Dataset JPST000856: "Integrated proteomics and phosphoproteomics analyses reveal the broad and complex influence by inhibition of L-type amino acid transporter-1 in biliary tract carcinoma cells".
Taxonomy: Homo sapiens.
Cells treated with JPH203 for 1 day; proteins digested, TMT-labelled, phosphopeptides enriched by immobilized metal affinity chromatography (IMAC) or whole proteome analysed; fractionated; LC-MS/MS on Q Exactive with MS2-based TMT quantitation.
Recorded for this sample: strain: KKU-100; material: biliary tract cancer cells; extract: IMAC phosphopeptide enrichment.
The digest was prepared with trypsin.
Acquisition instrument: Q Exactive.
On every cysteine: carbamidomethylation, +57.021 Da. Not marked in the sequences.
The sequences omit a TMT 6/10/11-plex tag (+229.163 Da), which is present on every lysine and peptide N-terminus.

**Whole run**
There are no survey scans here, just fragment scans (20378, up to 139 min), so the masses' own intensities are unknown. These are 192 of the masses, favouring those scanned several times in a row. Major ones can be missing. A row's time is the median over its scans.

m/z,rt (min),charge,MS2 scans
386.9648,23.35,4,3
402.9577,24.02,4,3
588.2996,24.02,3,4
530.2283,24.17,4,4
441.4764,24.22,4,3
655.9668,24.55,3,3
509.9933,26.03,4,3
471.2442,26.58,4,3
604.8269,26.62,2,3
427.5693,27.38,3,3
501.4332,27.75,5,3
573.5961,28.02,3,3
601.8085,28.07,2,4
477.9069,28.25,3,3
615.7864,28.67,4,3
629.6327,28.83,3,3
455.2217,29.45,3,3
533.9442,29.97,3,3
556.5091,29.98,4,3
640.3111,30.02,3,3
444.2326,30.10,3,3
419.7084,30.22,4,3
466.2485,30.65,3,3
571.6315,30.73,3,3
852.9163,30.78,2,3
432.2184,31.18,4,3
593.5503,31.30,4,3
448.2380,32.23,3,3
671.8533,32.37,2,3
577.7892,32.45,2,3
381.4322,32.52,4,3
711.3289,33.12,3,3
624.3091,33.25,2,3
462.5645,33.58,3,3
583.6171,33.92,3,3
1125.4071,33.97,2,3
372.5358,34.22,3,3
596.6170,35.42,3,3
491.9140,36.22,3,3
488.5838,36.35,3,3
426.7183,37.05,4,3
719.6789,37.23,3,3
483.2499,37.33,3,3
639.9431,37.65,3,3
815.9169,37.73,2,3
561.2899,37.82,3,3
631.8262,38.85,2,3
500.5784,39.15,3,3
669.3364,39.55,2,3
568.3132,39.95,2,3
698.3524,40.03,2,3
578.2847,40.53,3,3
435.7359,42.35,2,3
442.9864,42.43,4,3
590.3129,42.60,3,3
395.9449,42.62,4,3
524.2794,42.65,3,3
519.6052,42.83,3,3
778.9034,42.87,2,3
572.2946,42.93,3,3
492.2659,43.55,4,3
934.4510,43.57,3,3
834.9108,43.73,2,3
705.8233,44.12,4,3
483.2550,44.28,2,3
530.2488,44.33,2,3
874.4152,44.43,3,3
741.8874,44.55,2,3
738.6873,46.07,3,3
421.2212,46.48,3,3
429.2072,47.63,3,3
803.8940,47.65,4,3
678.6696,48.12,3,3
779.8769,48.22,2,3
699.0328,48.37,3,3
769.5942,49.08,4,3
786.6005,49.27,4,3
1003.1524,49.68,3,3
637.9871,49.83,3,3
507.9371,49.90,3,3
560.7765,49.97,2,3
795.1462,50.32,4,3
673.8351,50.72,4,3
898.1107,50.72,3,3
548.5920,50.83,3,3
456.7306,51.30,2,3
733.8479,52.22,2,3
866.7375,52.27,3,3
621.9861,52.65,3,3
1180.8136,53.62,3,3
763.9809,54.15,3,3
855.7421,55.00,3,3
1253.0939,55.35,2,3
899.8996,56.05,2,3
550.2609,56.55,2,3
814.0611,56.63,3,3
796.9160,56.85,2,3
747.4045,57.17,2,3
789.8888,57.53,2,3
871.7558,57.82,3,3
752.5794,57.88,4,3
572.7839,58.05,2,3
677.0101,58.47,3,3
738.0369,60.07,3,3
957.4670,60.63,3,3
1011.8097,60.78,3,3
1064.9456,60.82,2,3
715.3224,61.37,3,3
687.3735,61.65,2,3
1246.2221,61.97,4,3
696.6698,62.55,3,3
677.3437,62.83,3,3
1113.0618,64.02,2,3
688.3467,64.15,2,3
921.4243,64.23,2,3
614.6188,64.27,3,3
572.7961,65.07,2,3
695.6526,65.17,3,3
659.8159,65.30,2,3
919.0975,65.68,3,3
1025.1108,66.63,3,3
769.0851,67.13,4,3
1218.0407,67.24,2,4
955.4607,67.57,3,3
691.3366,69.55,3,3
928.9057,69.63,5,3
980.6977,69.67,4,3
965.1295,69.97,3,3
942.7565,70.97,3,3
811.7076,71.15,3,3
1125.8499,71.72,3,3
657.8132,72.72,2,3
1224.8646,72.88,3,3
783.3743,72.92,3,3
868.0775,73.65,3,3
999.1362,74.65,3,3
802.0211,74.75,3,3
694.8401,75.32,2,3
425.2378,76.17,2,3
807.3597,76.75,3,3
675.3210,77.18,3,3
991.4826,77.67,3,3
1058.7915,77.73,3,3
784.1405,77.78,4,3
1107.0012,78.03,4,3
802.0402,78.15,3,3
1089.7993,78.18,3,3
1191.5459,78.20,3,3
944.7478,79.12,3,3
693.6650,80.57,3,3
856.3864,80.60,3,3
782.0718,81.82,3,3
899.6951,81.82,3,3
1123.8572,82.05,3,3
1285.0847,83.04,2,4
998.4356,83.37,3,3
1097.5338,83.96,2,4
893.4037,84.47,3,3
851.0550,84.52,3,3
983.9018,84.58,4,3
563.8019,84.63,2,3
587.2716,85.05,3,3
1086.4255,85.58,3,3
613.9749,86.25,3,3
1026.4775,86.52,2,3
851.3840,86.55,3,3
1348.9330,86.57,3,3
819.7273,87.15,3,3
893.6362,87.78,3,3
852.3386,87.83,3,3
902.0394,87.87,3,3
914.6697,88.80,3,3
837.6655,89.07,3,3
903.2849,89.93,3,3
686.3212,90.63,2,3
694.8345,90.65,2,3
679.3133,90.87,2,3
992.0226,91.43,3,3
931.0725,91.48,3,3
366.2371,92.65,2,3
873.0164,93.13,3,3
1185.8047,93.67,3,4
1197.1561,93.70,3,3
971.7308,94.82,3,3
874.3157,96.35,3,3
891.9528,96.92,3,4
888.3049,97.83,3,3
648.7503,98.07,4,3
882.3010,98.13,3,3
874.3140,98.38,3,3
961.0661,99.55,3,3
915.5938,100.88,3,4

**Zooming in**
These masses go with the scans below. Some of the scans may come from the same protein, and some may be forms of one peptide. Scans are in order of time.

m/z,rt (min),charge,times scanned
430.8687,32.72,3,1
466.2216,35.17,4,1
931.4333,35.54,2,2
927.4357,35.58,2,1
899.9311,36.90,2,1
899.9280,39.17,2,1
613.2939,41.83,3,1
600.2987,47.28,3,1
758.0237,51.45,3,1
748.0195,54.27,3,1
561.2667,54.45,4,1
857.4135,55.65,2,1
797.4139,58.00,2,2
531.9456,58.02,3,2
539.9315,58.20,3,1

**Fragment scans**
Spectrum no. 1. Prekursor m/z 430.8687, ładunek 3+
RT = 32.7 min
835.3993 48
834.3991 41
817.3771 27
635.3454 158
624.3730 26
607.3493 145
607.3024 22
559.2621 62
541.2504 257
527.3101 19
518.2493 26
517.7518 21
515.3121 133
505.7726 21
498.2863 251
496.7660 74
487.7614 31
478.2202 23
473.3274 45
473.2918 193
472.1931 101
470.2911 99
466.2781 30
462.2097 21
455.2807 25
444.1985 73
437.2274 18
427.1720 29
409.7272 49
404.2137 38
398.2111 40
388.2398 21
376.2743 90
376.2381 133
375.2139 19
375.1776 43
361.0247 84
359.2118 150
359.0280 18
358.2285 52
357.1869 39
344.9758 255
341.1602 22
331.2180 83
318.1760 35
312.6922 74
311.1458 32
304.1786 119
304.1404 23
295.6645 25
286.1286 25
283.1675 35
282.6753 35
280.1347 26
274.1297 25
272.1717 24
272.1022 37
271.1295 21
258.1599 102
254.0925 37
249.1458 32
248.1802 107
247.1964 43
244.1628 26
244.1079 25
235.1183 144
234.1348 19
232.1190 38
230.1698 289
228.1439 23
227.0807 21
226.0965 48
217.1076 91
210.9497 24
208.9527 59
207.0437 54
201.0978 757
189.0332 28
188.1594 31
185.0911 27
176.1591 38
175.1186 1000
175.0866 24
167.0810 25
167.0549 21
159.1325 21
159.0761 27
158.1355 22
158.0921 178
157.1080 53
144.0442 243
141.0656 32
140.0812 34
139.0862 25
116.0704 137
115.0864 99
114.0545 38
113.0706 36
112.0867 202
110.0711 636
Assignments: nothing assigned
Potential peptides: no reliable match

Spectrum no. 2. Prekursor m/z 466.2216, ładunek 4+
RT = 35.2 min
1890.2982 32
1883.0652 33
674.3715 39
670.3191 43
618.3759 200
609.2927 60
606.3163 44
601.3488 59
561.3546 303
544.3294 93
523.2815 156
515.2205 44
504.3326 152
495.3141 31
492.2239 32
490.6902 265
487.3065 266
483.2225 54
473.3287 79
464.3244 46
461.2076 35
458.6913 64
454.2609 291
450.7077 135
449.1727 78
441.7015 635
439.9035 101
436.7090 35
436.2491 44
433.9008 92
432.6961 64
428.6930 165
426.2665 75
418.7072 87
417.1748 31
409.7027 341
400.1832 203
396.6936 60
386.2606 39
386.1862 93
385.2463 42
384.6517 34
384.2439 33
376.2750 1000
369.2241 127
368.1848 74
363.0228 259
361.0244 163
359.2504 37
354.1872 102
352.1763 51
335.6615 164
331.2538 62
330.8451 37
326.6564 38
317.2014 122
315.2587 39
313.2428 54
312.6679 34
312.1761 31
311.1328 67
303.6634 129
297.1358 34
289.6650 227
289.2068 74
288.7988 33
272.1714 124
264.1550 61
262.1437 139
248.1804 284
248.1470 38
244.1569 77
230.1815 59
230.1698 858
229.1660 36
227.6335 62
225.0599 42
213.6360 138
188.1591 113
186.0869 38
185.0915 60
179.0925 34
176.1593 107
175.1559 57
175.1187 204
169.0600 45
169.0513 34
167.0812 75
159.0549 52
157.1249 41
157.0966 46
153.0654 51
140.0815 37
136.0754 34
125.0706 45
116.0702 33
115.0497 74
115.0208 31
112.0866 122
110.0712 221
Assignments: {"110.07": "Imm-H", "227.63": "b2 2+", "230.17": "whole tag", "244.16": "y2-NH3 2+", "262.14": "b3-H3PO4 2+", "289.21": "a1", "311.13": "b3 2+", "317.20": "b1", "335.66": "b4-H3PO4 2+", "359.25": "y1-NH3", "376.28": "y1", "384.65": "b4 2+", "400.18": "b5-H3PO4 2+", "426.27": "a2", "436.25": "b2-H2O", "449.17": "b5 2+", "450.71": "b6-H3PO4 2+", "454.26": "b2", "487.31": "y2-NH3", "490.69": "b6-H2O 2+", "504.33": "y2", "523.28": "b3-H3PO4", "544.33": "y3-NH3", "561.35": "y3", "601.35": "y4-NH3", "618.38": "y4", "670.32": "b4-H3PO4"}
Potential peptides:
1) SHS(ph)M(ox)ETM(ox)VGGQK	99%
From: Rap1 GTPase-activating protein 2 (RAP1GAP2, Q684P5)

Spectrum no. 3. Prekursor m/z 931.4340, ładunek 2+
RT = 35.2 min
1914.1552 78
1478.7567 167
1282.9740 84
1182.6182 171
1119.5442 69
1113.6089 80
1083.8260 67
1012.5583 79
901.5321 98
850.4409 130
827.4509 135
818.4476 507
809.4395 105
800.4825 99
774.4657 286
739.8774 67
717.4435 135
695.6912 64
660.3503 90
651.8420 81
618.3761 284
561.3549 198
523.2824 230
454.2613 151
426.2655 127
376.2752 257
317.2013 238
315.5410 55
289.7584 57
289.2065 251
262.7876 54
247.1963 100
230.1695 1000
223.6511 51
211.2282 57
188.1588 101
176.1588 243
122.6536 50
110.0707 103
The same neutral mass as scan 2, in a different charge state and at about the same time. Recurring here: scan 2's b1, b2, y1, y3 and y4.
Assignments: {"110.07": "Imm-H", "230.17": "whole tag", "289.21": "a1", "317.20": "b1", "376.28": "y1", "426.27": "a2", "454.26": "b2", "523.28": "b3-H3PO4", "561.35": "y3", "618.38": "y4", "717.44": "y5", "800.48": "y6-CH4SO", "901.53": "y7-CH4SO"}
Potential peptides:
1) SHS(ph)M(ox)ETM(ox)VGGQK	85%
2) SHSM(ox)ET(ph)M(ox)VGGQK	15%
From: Rap1 GTPase-activating protein 2 (RAP1GAP2, Q684P5)

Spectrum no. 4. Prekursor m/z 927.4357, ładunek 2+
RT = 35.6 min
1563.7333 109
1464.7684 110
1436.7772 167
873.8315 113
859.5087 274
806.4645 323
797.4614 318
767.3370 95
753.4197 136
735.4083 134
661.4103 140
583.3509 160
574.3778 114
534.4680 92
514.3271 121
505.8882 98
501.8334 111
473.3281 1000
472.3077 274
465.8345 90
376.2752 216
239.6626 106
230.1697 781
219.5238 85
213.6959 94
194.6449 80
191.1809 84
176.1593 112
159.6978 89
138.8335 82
Assignments: {"230.17": "whole tag", "376.28": "y1", "473.33": "y2", "514.33": "b2", "574.38": "y3", "583.35": "b3-H3PO4", "661.41": "y4", "859.51": "y6"}
Potential peptides:
1) QRS(ph)M(ox)S(ph)PTSTPK	98%
From: Pre-mRNA cleavage complex 2 protein Pcf11 (PCF11, O94913)

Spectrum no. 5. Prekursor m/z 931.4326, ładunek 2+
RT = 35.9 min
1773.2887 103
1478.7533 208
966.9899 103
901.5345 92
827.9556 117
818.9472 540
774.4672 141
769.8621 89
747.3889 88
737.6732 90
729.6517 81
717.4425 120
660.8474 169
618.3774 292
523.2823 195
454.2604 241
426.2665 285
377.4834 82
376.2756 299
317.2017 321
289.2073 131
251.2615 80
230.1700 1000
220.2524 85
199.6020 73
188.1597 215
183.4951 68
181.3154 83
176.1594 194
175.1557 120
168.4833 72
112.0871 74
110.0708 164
The same precursor as scan 3. The peaks in common include scan 3's b1, b2, y1, y4 and y5.
Assignments: {"110.07": "Imm-H", "230.17": "whole tag", "289.21": "a1", "317.20": "b1", "376.28": "y1", "426.27": "a2", "454.26": "b2", "523.28": "b3-H3PO4", "618.38": "y4", "717.44": "y5", "901.53": "y7-CH4SO"}
Potential peptides:
1) SHS(ph)M(ox)ETM(ox)VGGQK	80%
2) SHSM(ox)ET(ph)M(ox)VGGQK	15%
From: Rap1 GTPase-activating protein 2 (RAP1GAP2, Q684P5)

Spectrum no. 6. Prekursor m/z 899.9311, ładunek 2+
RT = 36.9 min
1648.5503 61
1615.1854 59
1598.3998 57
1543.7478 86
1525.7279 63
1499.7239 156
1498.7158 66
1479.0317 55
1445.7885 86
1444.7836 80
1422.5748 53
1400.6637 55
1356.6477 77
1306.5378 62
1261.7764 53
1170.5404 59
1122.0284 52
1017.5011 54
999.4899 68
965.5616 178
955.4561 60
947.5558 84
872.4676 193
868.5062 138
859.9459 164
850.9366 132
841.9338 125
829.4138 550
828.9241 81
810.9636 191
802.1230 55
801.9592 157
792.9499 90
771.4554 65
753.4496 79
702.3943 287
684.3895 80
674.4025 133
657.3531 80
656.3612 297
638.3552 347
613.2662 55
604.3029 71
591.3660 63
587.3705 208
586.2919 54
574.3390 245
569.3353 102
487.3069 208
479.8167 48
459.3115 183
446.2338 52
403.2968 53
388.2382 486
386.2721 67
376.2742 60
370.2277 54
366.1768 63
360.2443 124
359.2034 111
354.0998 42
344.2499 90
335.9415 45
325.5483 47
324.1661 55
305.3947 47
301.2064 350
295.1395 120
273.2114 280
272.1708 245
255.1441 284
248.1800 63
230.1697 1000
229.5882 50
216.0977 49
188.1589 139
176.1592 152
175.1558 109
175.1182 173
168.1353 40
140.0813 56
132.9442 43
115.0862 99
Assignments: {"175.12": "y1", "216.10": "internal SQ", "230.17": "whole tag", "255.14": "y2-NH3", "272.17": "y2", "273.21": "a1", "301.21": "b1", "359.20": "y3", "360.24": "a2", "370.23": "b2-H2O", "388.24": "b2", "446.23": "y4", "459.31": "a3", "487.31": "b3", "574.34": "b4", "586.29": "y6-H2O", "604.30": "y6", "613.27": "y11 2+", "674.40": "a5", "684.39": "b5-H2O", "702.39": "b5", "829.41": "y8", "850.94": "prec-H3PO4 2+", "872.47": "b7-H3PO4", "999.49": "y10-H3PO4", "1400.66": "y14-H3PO4"}
Potential peptides:
1) ASVSQTS(ph)PQSASSPR	95%
2) ASVSQT(ph)SPQSASSPR	5%
From: RB1-inducible coiled-coil protein 1 (RB1CC1, Q8TDY2)

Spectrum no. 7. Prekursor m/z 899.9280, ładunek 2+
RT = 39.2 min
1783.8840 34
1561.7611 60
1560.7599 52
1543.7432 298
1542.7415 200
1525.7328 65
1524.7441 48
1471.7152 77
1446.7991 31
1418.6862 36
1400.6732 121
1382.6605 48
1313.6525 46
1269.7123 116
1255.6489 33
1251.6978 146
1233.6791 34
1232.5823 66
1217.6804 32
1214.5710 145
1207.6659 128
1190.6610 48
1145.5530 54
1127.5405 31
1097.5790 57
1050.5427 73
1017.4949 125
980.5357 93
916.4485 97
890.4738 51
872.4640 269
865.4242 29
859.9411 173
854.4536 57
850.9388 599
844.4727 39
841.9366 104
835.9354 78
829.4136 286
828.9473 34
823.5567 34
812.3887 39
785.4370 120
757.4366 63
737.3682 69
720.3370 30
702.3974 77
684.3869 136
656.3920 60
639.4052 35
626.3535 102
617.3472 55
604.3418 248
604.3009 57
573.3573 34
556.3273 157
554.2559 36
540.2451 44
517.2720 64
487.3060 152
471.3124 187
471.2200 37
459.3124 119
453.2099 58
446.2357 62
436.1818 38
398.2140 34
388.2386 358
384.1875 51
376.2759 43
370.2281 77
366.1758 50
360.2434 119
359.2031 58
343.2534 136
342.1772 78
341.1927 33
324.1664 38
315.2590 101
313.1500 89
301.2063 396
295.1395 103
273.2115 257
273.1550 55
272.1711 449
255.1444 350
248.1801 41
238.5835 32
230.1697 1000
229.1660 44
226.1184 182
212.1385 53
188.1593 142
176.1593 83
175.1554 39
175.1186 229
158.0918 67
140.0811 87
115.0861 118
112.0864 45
The same precursor as scan 6, but 2 min later. A modification may sit on another residue here, which would move the fragments between the two sites. The peaks in common include that scan's b2, b3, y1, y2, y3, y4, y6 and y8.
Assignments: {"112.09": "Imm-R-NH3", "158.09": "y1-NH3", "175.12": "y1", "226.12": "internal PQ", "230.17": "whole tag", "255.14": "y2-NH3", "272.17": "y2", "273.21": "a1", "295.14": "internal SPQ-H2O", "301.21": "b1", "313.15": "internal SPQ", "341.19": "y3-H2O", "342.18": "y3-NH3", "359.20": "y3", "360.24": "a2", "370.23": "b2-H2O", "384.19": "internal PQSA", "388.24": "b2", "446.24": "y4", "459.31": "a3", "471.22": "internal PQSAS", "487.31": "b3", "517.27": "y5", "556.33": "b4-H3PO4", "604.30": "y6", "684.39": "b5-H3PO4", "785.44": "b6-H3PO4", "812.39": "y8-NH3", "829.41": "y8", "850.94": "prec-H3PO4 2+", "872.46": "b7-H3PO4", "916.45": "y9", "1017.49": "y10", "1097.58": "b9-H3PO4", "1127.54": "y11-H2O", "1145.55": "y11", "1214.57": "y12-H3PO4", "1255.65": "b11-H3PO4", "1313.65": "y13-H3PO4", "1400.67": "y14-H3PO4"}
Potential peptides:
1) ASVS(ph)QTSPQSASSPR	98%
From: RB1-inducible coiled-coil protein 1 (RB1CC1, Q8TDY2)

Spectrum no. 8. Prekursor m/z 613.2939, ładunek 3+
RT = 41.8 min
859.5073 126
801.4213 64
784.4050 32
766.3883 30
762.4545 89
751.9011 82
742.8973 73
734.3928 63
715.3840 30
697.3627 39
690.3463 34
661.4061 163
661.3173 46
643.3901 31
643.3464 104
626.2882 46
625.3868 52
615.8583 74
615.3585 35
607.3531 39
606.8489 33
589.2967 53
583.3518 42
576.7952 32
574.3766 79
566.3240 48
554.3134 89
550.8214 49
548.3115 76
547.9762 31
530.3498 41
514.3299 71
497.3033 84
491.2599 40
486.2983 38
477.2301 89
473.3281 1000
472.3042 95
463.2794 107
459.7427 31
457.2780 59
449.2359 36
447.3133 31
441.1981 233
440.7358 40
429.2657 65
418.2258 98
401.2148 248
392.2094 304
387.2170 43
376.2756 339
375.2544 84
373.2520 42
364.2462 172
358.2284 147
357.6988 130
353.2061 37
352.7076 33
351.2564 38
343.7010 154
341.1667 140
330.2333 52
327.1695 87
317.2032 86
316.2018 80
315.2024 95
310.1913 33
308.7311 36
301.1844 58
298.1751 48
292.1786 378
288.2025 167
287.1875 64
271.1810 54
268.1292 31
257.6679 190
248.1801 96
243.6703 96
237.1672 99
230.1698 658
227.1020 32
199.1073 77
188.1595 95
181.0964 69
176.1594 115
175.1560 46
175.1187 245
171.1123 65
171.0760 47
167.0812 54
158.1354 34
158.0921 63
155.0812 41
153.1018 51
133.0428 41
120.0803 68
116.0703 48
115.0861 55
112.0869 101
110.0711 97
Relative to scan 4, the neutral mass is about 16.00 Da lighter. Recurring here: scan 4's b2, y1, y2, y3, y4 and y6.
Assignments: {"112.09": "Imm-R-NH3", "230.17": "whole tag", "237.17": "y2 2+", "257.67": "b2 2+", "292.18": "b3-H3PO4 2+", "330.23": "a1", "341.17": "b3 2+", "357.70": "b4-H3PO4 2+", "358.23": "b1", "376.28": "y1", "441.20": "b5-H3PO4 2+", "473.33": "y2", "497.30": "b2-NH3", "514.33": "b2", "574.38": "y3", "583.35": "b3-H3PO4", "643.39": "y4-H2O", "661.41": "y4", "762.45": "y5", "859.51": "y6"}
Potential peptides:
1) QRS(ph)MS(ph)PTSTPK	98%
From: Pre-mRNA cleavage complex 2 protein Pcf11 (PCF11, O94913)

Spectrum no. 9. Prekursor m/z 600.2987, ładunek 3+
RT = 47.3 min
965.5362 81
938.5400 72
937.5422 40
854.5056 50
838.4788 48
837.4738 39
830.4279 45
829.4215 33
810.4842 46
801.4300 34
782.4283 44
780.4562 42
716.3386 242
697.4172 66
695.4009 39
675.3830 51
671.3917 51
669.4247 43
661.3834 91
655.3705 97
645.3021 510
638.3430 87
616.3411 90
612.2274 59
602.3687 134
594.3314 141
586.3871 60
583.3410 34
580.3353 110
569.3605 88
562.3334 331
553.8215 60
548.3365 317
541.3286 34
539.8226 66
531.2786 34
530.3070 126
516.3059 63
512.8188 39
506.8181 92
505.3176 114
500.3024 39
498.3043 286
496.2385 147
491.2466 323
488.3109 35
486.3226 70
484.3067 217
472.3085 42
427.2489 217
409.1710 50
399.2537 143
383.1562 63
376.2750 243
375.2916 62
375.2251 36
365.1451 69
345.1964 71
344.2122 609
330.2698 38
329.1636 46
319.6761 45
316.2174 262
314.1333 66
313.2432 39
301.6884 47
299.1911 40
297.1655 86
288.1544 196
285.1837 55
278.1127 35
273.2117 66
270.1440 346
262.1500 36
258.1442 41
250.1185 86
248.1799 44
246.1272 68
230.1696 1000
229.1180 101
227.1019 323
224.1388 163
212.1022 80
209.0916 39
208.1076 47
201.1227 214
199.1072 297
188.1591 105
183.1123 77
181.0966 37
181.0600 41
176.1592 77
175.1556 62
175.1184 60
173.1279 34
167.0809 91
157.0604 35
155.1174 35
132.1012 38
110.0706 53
Assignments: {"132.10": "y1", "201.12": "y2-H3PO4", "230.17": "whole tag", "288.15": "y3-H3PO4", "316.22": "a1", "344.21": "b1", "427.25": "b2-CH4SO", "491.25": "b2", "530.31": "b5 2+", "594.33": "b6 2+", "612.23": "y5", "638.34": "b4-CH4SO"}
Potential peptides:
1) NM(ox)PNKQPESS(ph)L	80%
2) NM(ox)PNKQPES(ph)SL	15%
From: Proton-coupled zinc antiporter SLC30A1 (SLC30A1, Q9Y6M5)

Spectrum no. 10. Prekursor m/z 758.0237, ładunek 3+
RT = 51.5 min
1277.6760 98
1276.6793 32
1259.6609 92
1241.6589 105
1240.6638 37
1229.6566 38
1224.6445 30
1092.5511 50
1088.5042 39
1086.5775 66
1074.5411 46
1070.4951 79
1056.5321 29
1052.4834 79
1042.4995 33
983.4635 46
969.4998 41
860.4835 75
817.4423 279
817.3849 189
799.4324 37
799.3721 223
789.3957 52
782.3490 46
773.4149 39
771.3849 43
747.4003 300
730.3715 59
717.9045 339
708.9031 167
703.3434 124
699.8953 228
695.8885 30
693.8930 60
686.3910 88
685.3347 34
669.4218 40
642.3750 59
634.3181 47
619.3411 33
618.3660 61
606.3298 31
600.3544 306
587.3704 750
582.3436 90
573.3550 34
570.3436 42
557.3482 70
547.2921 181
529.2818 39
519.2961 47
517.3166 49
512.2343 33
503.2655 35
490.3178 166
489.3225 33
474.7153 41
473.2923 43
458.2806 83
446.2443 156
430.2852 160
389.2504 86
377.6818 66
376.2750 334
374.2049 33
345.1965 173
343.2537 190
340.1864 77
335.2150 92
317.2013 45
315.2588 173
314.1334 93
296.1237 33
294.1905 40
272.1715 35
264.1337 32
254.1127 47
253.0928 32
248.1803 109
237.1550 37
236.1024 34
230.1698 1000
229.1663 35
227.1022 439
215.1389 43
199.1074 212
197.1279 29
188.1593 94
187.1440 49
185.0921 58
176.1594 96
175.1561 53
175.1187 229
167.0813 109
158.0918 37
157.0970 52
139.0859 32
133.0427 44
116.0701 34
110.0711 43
Assignments: {"133.04": "Imm-C(cam)", "230.17": "whole tag", "294.19": "y3 2+", "296.12": "internal SPE-H2O", "314.13": "internal SPE", "317.20": "b1", "340.19": "internal PEI", "374.20": "y4 2+", "376.28": "y1", "446.24": "b2", "473.29": "y2-NH3", "490.32": "y2", "519.30": "a3", "529.28": "b3-H2O", "547.29": "b3", "570.34": "y3-NH3", "587.37": "y3", "606.33": "a4", "634.32": "b4", "703.34": "b5-H3PO4", "730.37": "y4-NH3", "747.40": "y4", "817.38": "b6-H3PO4", "860.48": "y5", "1086.58": "y7", "1088.50": "b9-H3PO4"}
Potential peptides:
1) SETSS(ph)NPSSPEICPNK	65%
2) SETSSNPSS(ph)PEICPNK	25%
3) SETSSNPS(ph)SPEICPNK	5%
From: Rap1 GTPase-activating protein 2 (RAP1GAP2, Q684P5)

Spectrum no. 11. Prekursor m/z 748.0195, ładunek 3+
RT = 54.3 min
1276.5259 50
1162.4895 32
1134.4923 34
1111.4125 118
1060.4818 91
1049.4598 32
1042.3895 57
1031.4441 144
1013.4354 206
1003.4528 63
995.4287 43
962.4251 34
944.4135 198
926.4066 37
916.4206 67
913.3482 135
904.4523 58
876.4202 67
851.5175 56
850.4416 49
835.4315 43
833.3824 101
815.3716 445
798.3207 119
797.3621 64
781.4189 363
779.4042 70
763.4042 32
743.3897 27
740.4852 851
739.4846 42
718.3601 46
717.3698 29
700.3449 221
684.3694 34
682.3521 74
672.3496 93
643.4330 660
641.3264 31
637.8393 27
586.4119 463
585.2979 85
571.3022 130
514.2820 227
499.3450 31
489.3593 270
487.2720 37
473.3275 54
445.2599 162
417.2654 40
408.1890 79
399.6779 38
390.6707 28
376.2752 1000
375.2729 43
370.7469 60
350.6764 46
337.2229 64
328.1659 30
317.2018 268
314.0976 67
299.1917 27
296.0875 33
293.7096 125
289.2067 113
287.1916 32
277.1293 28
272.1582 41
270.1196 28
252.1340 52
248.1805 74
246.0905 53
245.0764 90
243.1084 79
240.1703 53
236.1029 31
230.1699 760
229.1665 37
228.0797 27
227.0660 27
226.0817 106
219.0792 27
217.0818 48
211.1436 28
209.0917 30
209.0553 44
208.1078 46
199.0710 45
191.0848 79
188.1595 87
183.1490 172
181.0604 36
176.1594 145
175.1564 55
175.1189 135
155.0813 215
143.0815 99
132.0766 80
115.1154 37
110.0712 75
Assignments: {"155.08": "internal PG", "183.15": "internal PI-CO", "191.08": "internal SM-CO", "199.07": "internal ES-H2O", "211.14": "internal PI", "217.08": "internal ES", "219.08": "internal SM", "227.07": "internal ED-H2O", "230.17": "whole tag", "243.11": "internal NQ", "245.08": "internal ED", "246.09": "internal MN", "252.13": "internal PGP", "289.21": "a1", "293.71": "y3 2+", "317.20": "b1", "370.75": "y5 2+", "376.28": "y1", "417.27": "a2", "445.26": "b2", "489.36": "y2", "514.28": "b3-H3PO4", "571.30": "b4-H3PO4", "586.41": "y3", "643.43": "y4", "700.34": "b5-H3PO4", "740.49": "y5", "798.32": "b5", "815.37": "b6-H3PO4", "851.52": "y6-NH3", "913.35": "b6", "944.41": "b7-H3PO4", "1031.44": "b8-H3PO4", "1042.39": "b7", "1111.41": "b8-H2O", "1162.49": "b9-H3PO4", "1276.53": "b10-H3PO4"}
Potential peptides:
1) SQS(ph)GEDESMNQPGPIK	99%
From: Peroxisomal ATPase PEX1 (PEX1, O43933)

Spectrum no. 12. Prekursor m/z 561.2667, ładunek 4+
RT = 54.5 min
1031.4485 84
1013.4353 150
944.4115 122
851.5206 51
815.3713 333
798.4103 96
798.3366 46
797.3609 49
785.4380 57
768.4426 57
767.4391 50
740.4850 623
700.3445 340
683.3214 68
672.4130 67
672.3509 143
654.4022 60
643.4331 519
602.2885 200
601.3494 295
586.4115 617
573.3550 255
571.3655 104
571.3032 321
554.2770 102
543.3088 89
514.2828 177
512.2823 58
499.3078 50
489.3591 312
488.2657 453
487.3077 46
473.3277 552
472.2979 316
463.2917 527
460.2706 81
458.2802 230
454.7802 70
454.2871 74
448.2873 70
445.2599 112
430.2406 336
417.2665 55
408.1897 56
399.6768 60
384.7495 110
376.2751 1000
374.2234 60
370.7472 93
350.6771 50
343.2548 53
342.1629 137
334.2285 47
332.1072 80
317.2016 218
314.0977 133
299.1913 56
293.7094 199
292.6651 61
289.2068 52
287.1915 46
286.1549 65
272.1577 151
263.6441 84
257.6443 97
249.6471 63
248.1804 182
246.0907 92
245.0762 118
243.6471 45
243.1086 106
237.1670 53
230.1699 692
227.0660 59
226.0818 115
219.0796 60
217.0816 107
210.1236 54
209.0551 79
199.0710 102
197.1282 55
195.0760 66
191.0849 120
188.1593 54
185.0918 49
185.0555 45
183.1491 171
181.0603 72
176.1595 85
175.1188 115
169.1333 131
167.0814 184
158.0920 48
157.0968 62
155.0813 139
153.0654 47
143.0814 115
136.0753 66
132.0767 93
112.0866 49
The same neutral mass as scan 11, in a different charge state and at about the same time. Shared peaks include that scan's b2, y1, y2, y3, y3 2+, y4, y5 and y5 2+.
Assignments: {"230.17": "whole tag", "289.21": "a1", "293.71": "y3 2+", "314.10": "internal DES-H2O", "317.20": "b1", "332.11": "internal DES", "370.75": "y5 2+", "376.28": "y1", "417.27": "a2", "445.26": "b2", "489.36": "y2", "514.28": "b3-H3PO4", "571.30": "b4-H3PO4", "586.41": "y3", "643.43": "y4", "700.34": "b5-H3PO4", "740.49": "y5", "815.37": "b6-H3PO4", "851.52": "y6-NH3", "944.41": "b7-H3PO4", "1031.45": "b8-H3PO4"}
Potential peptides:
1) SQS(ph)GEDESMNQPGPIK	98%
From: Peroxisomal ATPase PEX1 (PEX1, O43933)

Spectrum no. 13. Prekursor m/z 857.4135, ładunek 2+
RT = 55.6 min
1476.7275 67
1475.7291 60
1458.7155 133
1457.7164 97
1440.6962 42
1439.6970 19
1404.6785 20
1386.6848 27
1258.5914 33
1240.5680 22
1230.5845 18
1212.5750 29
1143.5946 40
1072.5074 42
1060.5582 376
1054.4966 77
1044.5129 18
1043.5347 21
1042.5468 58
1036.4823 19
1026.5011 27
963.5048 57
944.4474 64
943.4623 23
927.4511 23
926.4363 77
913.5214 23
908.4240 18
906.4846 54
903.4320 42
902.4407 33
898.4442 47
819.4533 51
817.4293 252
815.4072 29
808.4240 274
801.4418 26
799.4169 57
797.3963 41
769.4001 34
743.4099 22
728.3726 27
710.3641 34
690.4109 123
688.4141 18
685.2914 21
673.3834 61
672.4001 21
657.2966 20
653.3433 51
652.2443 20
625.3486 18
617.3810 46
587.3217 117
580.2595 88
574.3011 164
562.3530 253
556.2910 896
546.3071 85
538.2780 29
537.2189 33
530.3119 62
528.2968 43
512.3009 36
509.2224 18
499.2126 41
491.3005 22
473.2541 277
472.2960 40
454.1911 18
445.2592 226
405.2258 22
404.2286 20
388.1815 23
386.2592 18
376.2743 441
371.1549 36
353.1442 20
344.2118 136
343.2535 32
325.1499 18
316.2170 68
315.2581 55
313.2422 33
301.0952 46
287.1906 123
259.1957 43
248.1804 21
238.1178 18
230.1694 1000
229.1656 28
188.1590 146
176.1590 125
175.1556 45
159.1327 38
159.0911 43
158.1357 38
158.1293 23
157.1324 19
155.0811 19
Assignments: {"155.08": "internal PG", "159.09": "Imm-W", "230.17": "whole tag", "259.20": "a1", "287.19": "b1", "316.22": "a2", "344.21": "b2", "371.15": "internal PGSE", "376.27": "y1", "445.26": "a3", "473.25": "b3", "499.21": "internal PGSEQ", "556.29": "b4-H3PO4", "562.35": "y2", "653.34": "b5-H3PO4", "672.40": "y3-H2O", "673.38": "y3-NH3", "685.29": "internal PGSEQW", "690.41": "y3", "710.36": "b6-H3PO4", "797.40": "b7-H3PO4", "801.44": "y4-H2O", "808.42": "prec-H3PO4 2+", "819.45": "y4", "906.48": "y5", "926.44": "b8-H3PO4", "963.50": "y6", "1042.55": "y7-H2O", "1043.53": "y7-NH3", "1054.50": "b9-H3PO4", "1060.56": "y7", "1143.59": "y8-H3PO4", "1240.57": "b10-H3PO4"}
Potential peptides:
1) GGET(ph)PGSEQWK	99%
From: C-Jun-amino-terminal kinase-interacting protein 4 (SPAG9, O60271)

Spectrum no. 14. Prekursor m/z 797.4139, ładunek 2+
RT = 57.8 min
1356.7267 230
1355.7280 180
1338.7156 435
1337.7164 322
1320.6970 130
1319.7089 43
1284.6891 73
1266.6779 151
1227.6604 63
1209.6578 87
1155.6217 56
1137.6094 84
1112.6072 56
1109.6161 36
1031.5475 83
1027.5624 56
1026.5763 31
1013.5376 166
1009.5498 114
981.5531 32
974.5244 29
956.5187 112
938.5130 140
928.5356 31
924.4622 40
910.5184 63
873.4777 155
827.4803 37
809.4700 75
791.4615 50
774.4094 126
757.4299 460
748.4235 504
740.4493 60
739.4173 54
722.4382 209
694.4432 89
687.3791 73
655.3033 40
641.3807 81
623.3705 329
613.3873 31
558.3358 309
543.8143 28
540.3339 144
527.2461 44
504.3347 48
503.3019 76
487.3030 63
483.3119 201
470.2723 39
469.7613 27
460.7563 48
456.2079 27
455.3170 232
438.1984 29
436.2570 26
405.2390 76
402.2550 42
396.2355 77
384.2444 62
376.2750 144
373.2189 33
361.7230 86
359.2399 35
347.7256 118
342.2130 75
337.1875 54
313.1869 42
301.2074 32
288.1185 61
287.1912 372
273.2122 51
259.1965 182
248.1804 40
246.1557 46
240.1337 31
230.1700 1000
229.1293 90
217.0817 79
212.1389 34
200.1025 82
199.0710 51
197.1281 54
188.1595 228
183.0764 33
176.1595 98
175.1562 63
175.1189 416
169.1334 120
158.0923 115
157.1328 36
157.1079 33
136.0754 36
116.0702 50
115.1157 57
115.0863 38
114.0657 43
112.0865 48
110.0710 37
Assignments: {"112.09": "Imm-R-NH3", "157.11": "y1-H2O", "158.09": "y1-NH3", "169.13": "internal PV-CO", "175.12": "y1", "197.13": "internal PV", "199.07": "internal SE-H2O", "200.10": "internal AQ", "217.08": "internal SE", "229.13": "y2-NH3", "230.17": "whole tag", "246.16": "y2", "259.20": "a1", "287.19": "b1", "288.12": "internal SEA", "313.19": "internal AQL", "342.21": "y3-NH3", "359.24": "y3", "384.24": "b2", "455.32": "a3", "470.27": "y4-NH3", "483.31": "b3", "487.30": "y4", "540.33": "b4", "558.34": "y5", "623.37": "b5-H3PO4", "687.38": "y6", "722.44": "b6-H3PO4", "748.42": "prec-H3PO4 2+", "774.41": "y7", "809.47": "b7-H3PO4", "873.48": "y8", "938.51": "b8-H3PO4", "956.52": "y9-H3PO4", "1009.55": "b9-H3PO4", "1013.54": "y10-H3PO4", "1112.61": "y11-H3PO4", "1137.61": "b10-H3PO4", "1209.66": "y12-H3PO4"}
Potential peptides:
1) GPVGT(ph)VSEAQLAR	95%
2) GPVGTVS(ph)EAQLAR	5%
From: Myoferlin (MYOF, Q9NZM1)

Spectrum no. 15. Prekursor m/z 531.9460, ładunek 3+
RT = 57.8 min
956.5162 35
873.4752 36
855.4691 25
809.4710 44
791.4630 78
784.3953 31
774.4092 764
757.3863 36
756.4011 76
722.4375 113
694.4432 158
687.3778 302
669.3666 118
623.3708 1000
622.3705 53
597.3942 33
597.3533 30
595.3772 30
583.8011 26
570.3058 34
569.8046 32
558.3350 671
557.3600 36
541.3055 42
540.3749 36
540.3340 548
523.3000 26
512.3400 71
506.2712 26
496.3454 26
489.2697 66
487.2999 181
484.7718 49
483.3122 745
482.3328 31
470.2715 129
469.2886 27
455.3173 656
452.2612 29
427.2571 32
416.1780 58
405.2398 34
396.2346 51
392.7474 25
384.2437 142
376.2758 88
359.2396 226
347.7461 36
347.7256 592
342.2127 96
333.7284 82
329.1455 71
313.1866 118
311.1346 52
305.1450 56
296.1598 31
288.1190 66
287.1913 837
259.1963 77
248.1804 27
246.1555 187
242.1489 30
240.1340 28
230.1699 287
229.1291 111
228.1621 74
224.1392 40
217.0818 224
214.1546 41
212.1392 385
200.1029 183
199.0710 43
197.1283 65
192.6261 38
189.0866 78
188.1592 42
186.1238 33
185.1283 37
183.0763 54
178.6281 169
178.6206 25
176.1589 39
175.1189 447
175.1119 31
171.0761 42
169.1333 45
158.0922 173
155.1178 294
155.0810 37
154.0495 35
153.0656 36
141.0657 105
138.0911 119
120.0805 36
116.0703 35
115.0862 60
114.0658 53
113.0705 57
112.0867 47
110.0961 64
The same neutral mass as scan 14, in a different charge state and at about the same time. The peaks in common include that scan's y1, y2, y3, y4, y5, y6, y7 and y8.
Assignments: {"112.09": "Imm-R-NH3", "158.09": "y1-NH3", "169.13": "internal PV-CO", "175.12": "y1", "185.13": "internal LA", "189.09": "internal SE-CO", "197.13": "internal PV", "199.07": "internal SE-H2O", "200.10": "internal AQ", "214.15": "internal QL-CO", "217.08": "internal SE", "229.13": "y2-NH3", "230.17": "whole tag", "242.15": "internal QL", "246.16": "y2", "259.20": "a1", "287.19": "b1", "288.12": "internal SEA", "311.13": "internal EAQ-H2O", "313.19": "internal AQL", "329.15": "internal EAQ", "342.21": "y3-NH3", "359.24": "y3", "384.24": "b2", "416.18": "internal SEAQ", "455.32": "a3", "469.29": "y4-H2O", "470.27": "y4-NH3", "483.31": "b3", "487.30": "y4", "512.34": "a4", "540.33": "b4", "541.31": "y5-NH3", "558.34": "y5", "623.37": "b5-H3PO4", "669.37": "y6-H2O", "687.38": "y6", "722.44": "b6-H3PO4", "756.40": "y7-H2O", "757.39": "y7-NH3", "774.41": "y7", "809.47": "b7-H3PO4", "855.47": "y8-H2O", "873.48": "y8", "956.52": "y9-H3PO4"}
Potential peptides:
1) GPVGT(ph)VSEAQLAR	99%
From: Myoferlin (MYOF, Q9NZM1)

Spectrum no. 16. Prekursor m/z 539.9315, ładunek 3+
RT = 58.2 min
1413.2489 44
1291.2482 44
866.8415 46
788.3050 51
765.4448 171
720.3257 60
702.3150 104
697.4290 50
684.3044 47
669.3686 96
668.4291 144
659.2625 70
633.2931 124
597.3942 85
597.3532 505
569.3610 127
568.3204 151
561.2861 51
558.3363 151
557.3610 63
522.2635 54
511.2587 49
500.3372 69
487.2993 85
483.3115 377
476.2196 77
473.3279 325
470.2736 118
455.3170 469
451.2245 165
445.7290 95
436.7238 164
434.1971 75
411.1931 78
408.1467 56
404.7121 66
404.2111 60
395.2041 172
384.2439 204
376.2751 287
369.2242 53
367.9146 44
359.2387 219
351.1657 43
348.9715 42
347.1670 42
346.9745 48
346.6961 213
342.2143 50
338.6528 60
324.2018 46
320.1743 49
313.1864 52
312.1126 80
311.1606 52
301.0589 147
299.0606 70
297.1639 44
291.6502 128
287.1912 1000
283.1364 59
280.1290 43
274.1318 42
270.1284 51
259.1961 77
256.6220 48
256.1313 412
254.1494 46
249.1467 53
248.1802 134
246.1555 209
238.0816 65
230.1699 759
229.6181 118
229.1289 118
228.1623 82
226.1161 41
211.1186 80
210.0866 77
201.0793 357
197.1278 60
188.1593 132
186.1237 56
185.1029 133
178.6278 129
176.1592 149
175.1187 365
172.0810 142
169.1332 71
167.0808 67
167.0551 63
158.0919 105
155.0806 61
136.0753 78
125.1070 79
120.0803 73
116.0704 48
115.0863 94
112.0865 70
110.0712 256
Assignments: nothing assigned
Potential peptides: no peptide assigned

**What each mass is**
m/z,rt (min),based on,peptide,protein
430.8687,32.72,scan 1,not assigned,-
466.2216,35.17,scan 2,SHS(ph)M(ox)ETM(ox)VGGQK,RAP1GAP2
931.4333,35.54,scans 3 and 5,SHS(ph)M(ox)ETM(ox)VGGQK (site uncertain),RAP1GAP2
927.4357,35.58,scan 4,QRS(ph)M(ox)S(ph)PTSTPK,PCF11
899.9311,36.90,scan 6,ASVSQTS(ph)PQSASSPR (site uncertain),RB1CC1
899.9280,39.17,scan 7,ASVS(ph)QTSPQSASSPR,RB1CC1
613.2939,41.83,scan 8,QRS(ph)MS(ph)PTSTPK,PCF11
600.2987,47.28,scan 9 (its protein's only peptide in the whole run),NM(ox)PNKQPESS(ph)L (site uncertain),SLC30A1 (rests on one peptide)
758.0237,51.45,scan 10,SETSS(ph)NPSSPEICPNK (site uncertain),RAP1GAP2
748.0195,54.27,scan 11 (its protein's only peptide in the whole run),SQS(ph)GEDESMNQPGPIK,PEX1 (rests on one peptide)
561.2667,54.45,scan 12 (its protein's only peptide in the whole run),SQS(ph)GEDESMNQPGPIK,PEX1 (rests on one peptide)
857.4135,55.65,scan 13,GGET(ph)PGSEQWK,SPAG9
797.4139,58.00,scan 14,GPVGT(ph)VSEAQLAR (site uncertain),MYOF
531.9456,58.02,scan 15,GPVGT(ph)VSEAQLAR,MYOF
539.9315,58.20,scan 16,not assigned,-

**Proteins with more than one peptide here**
- Scans 2, 3, 5 and 10: 2 peptides of Rap1 GTPase-activating protein 2 (RAP1GAP2, Q684P5). These scans cover residues 505-516 and 605-620 of its 730 residues.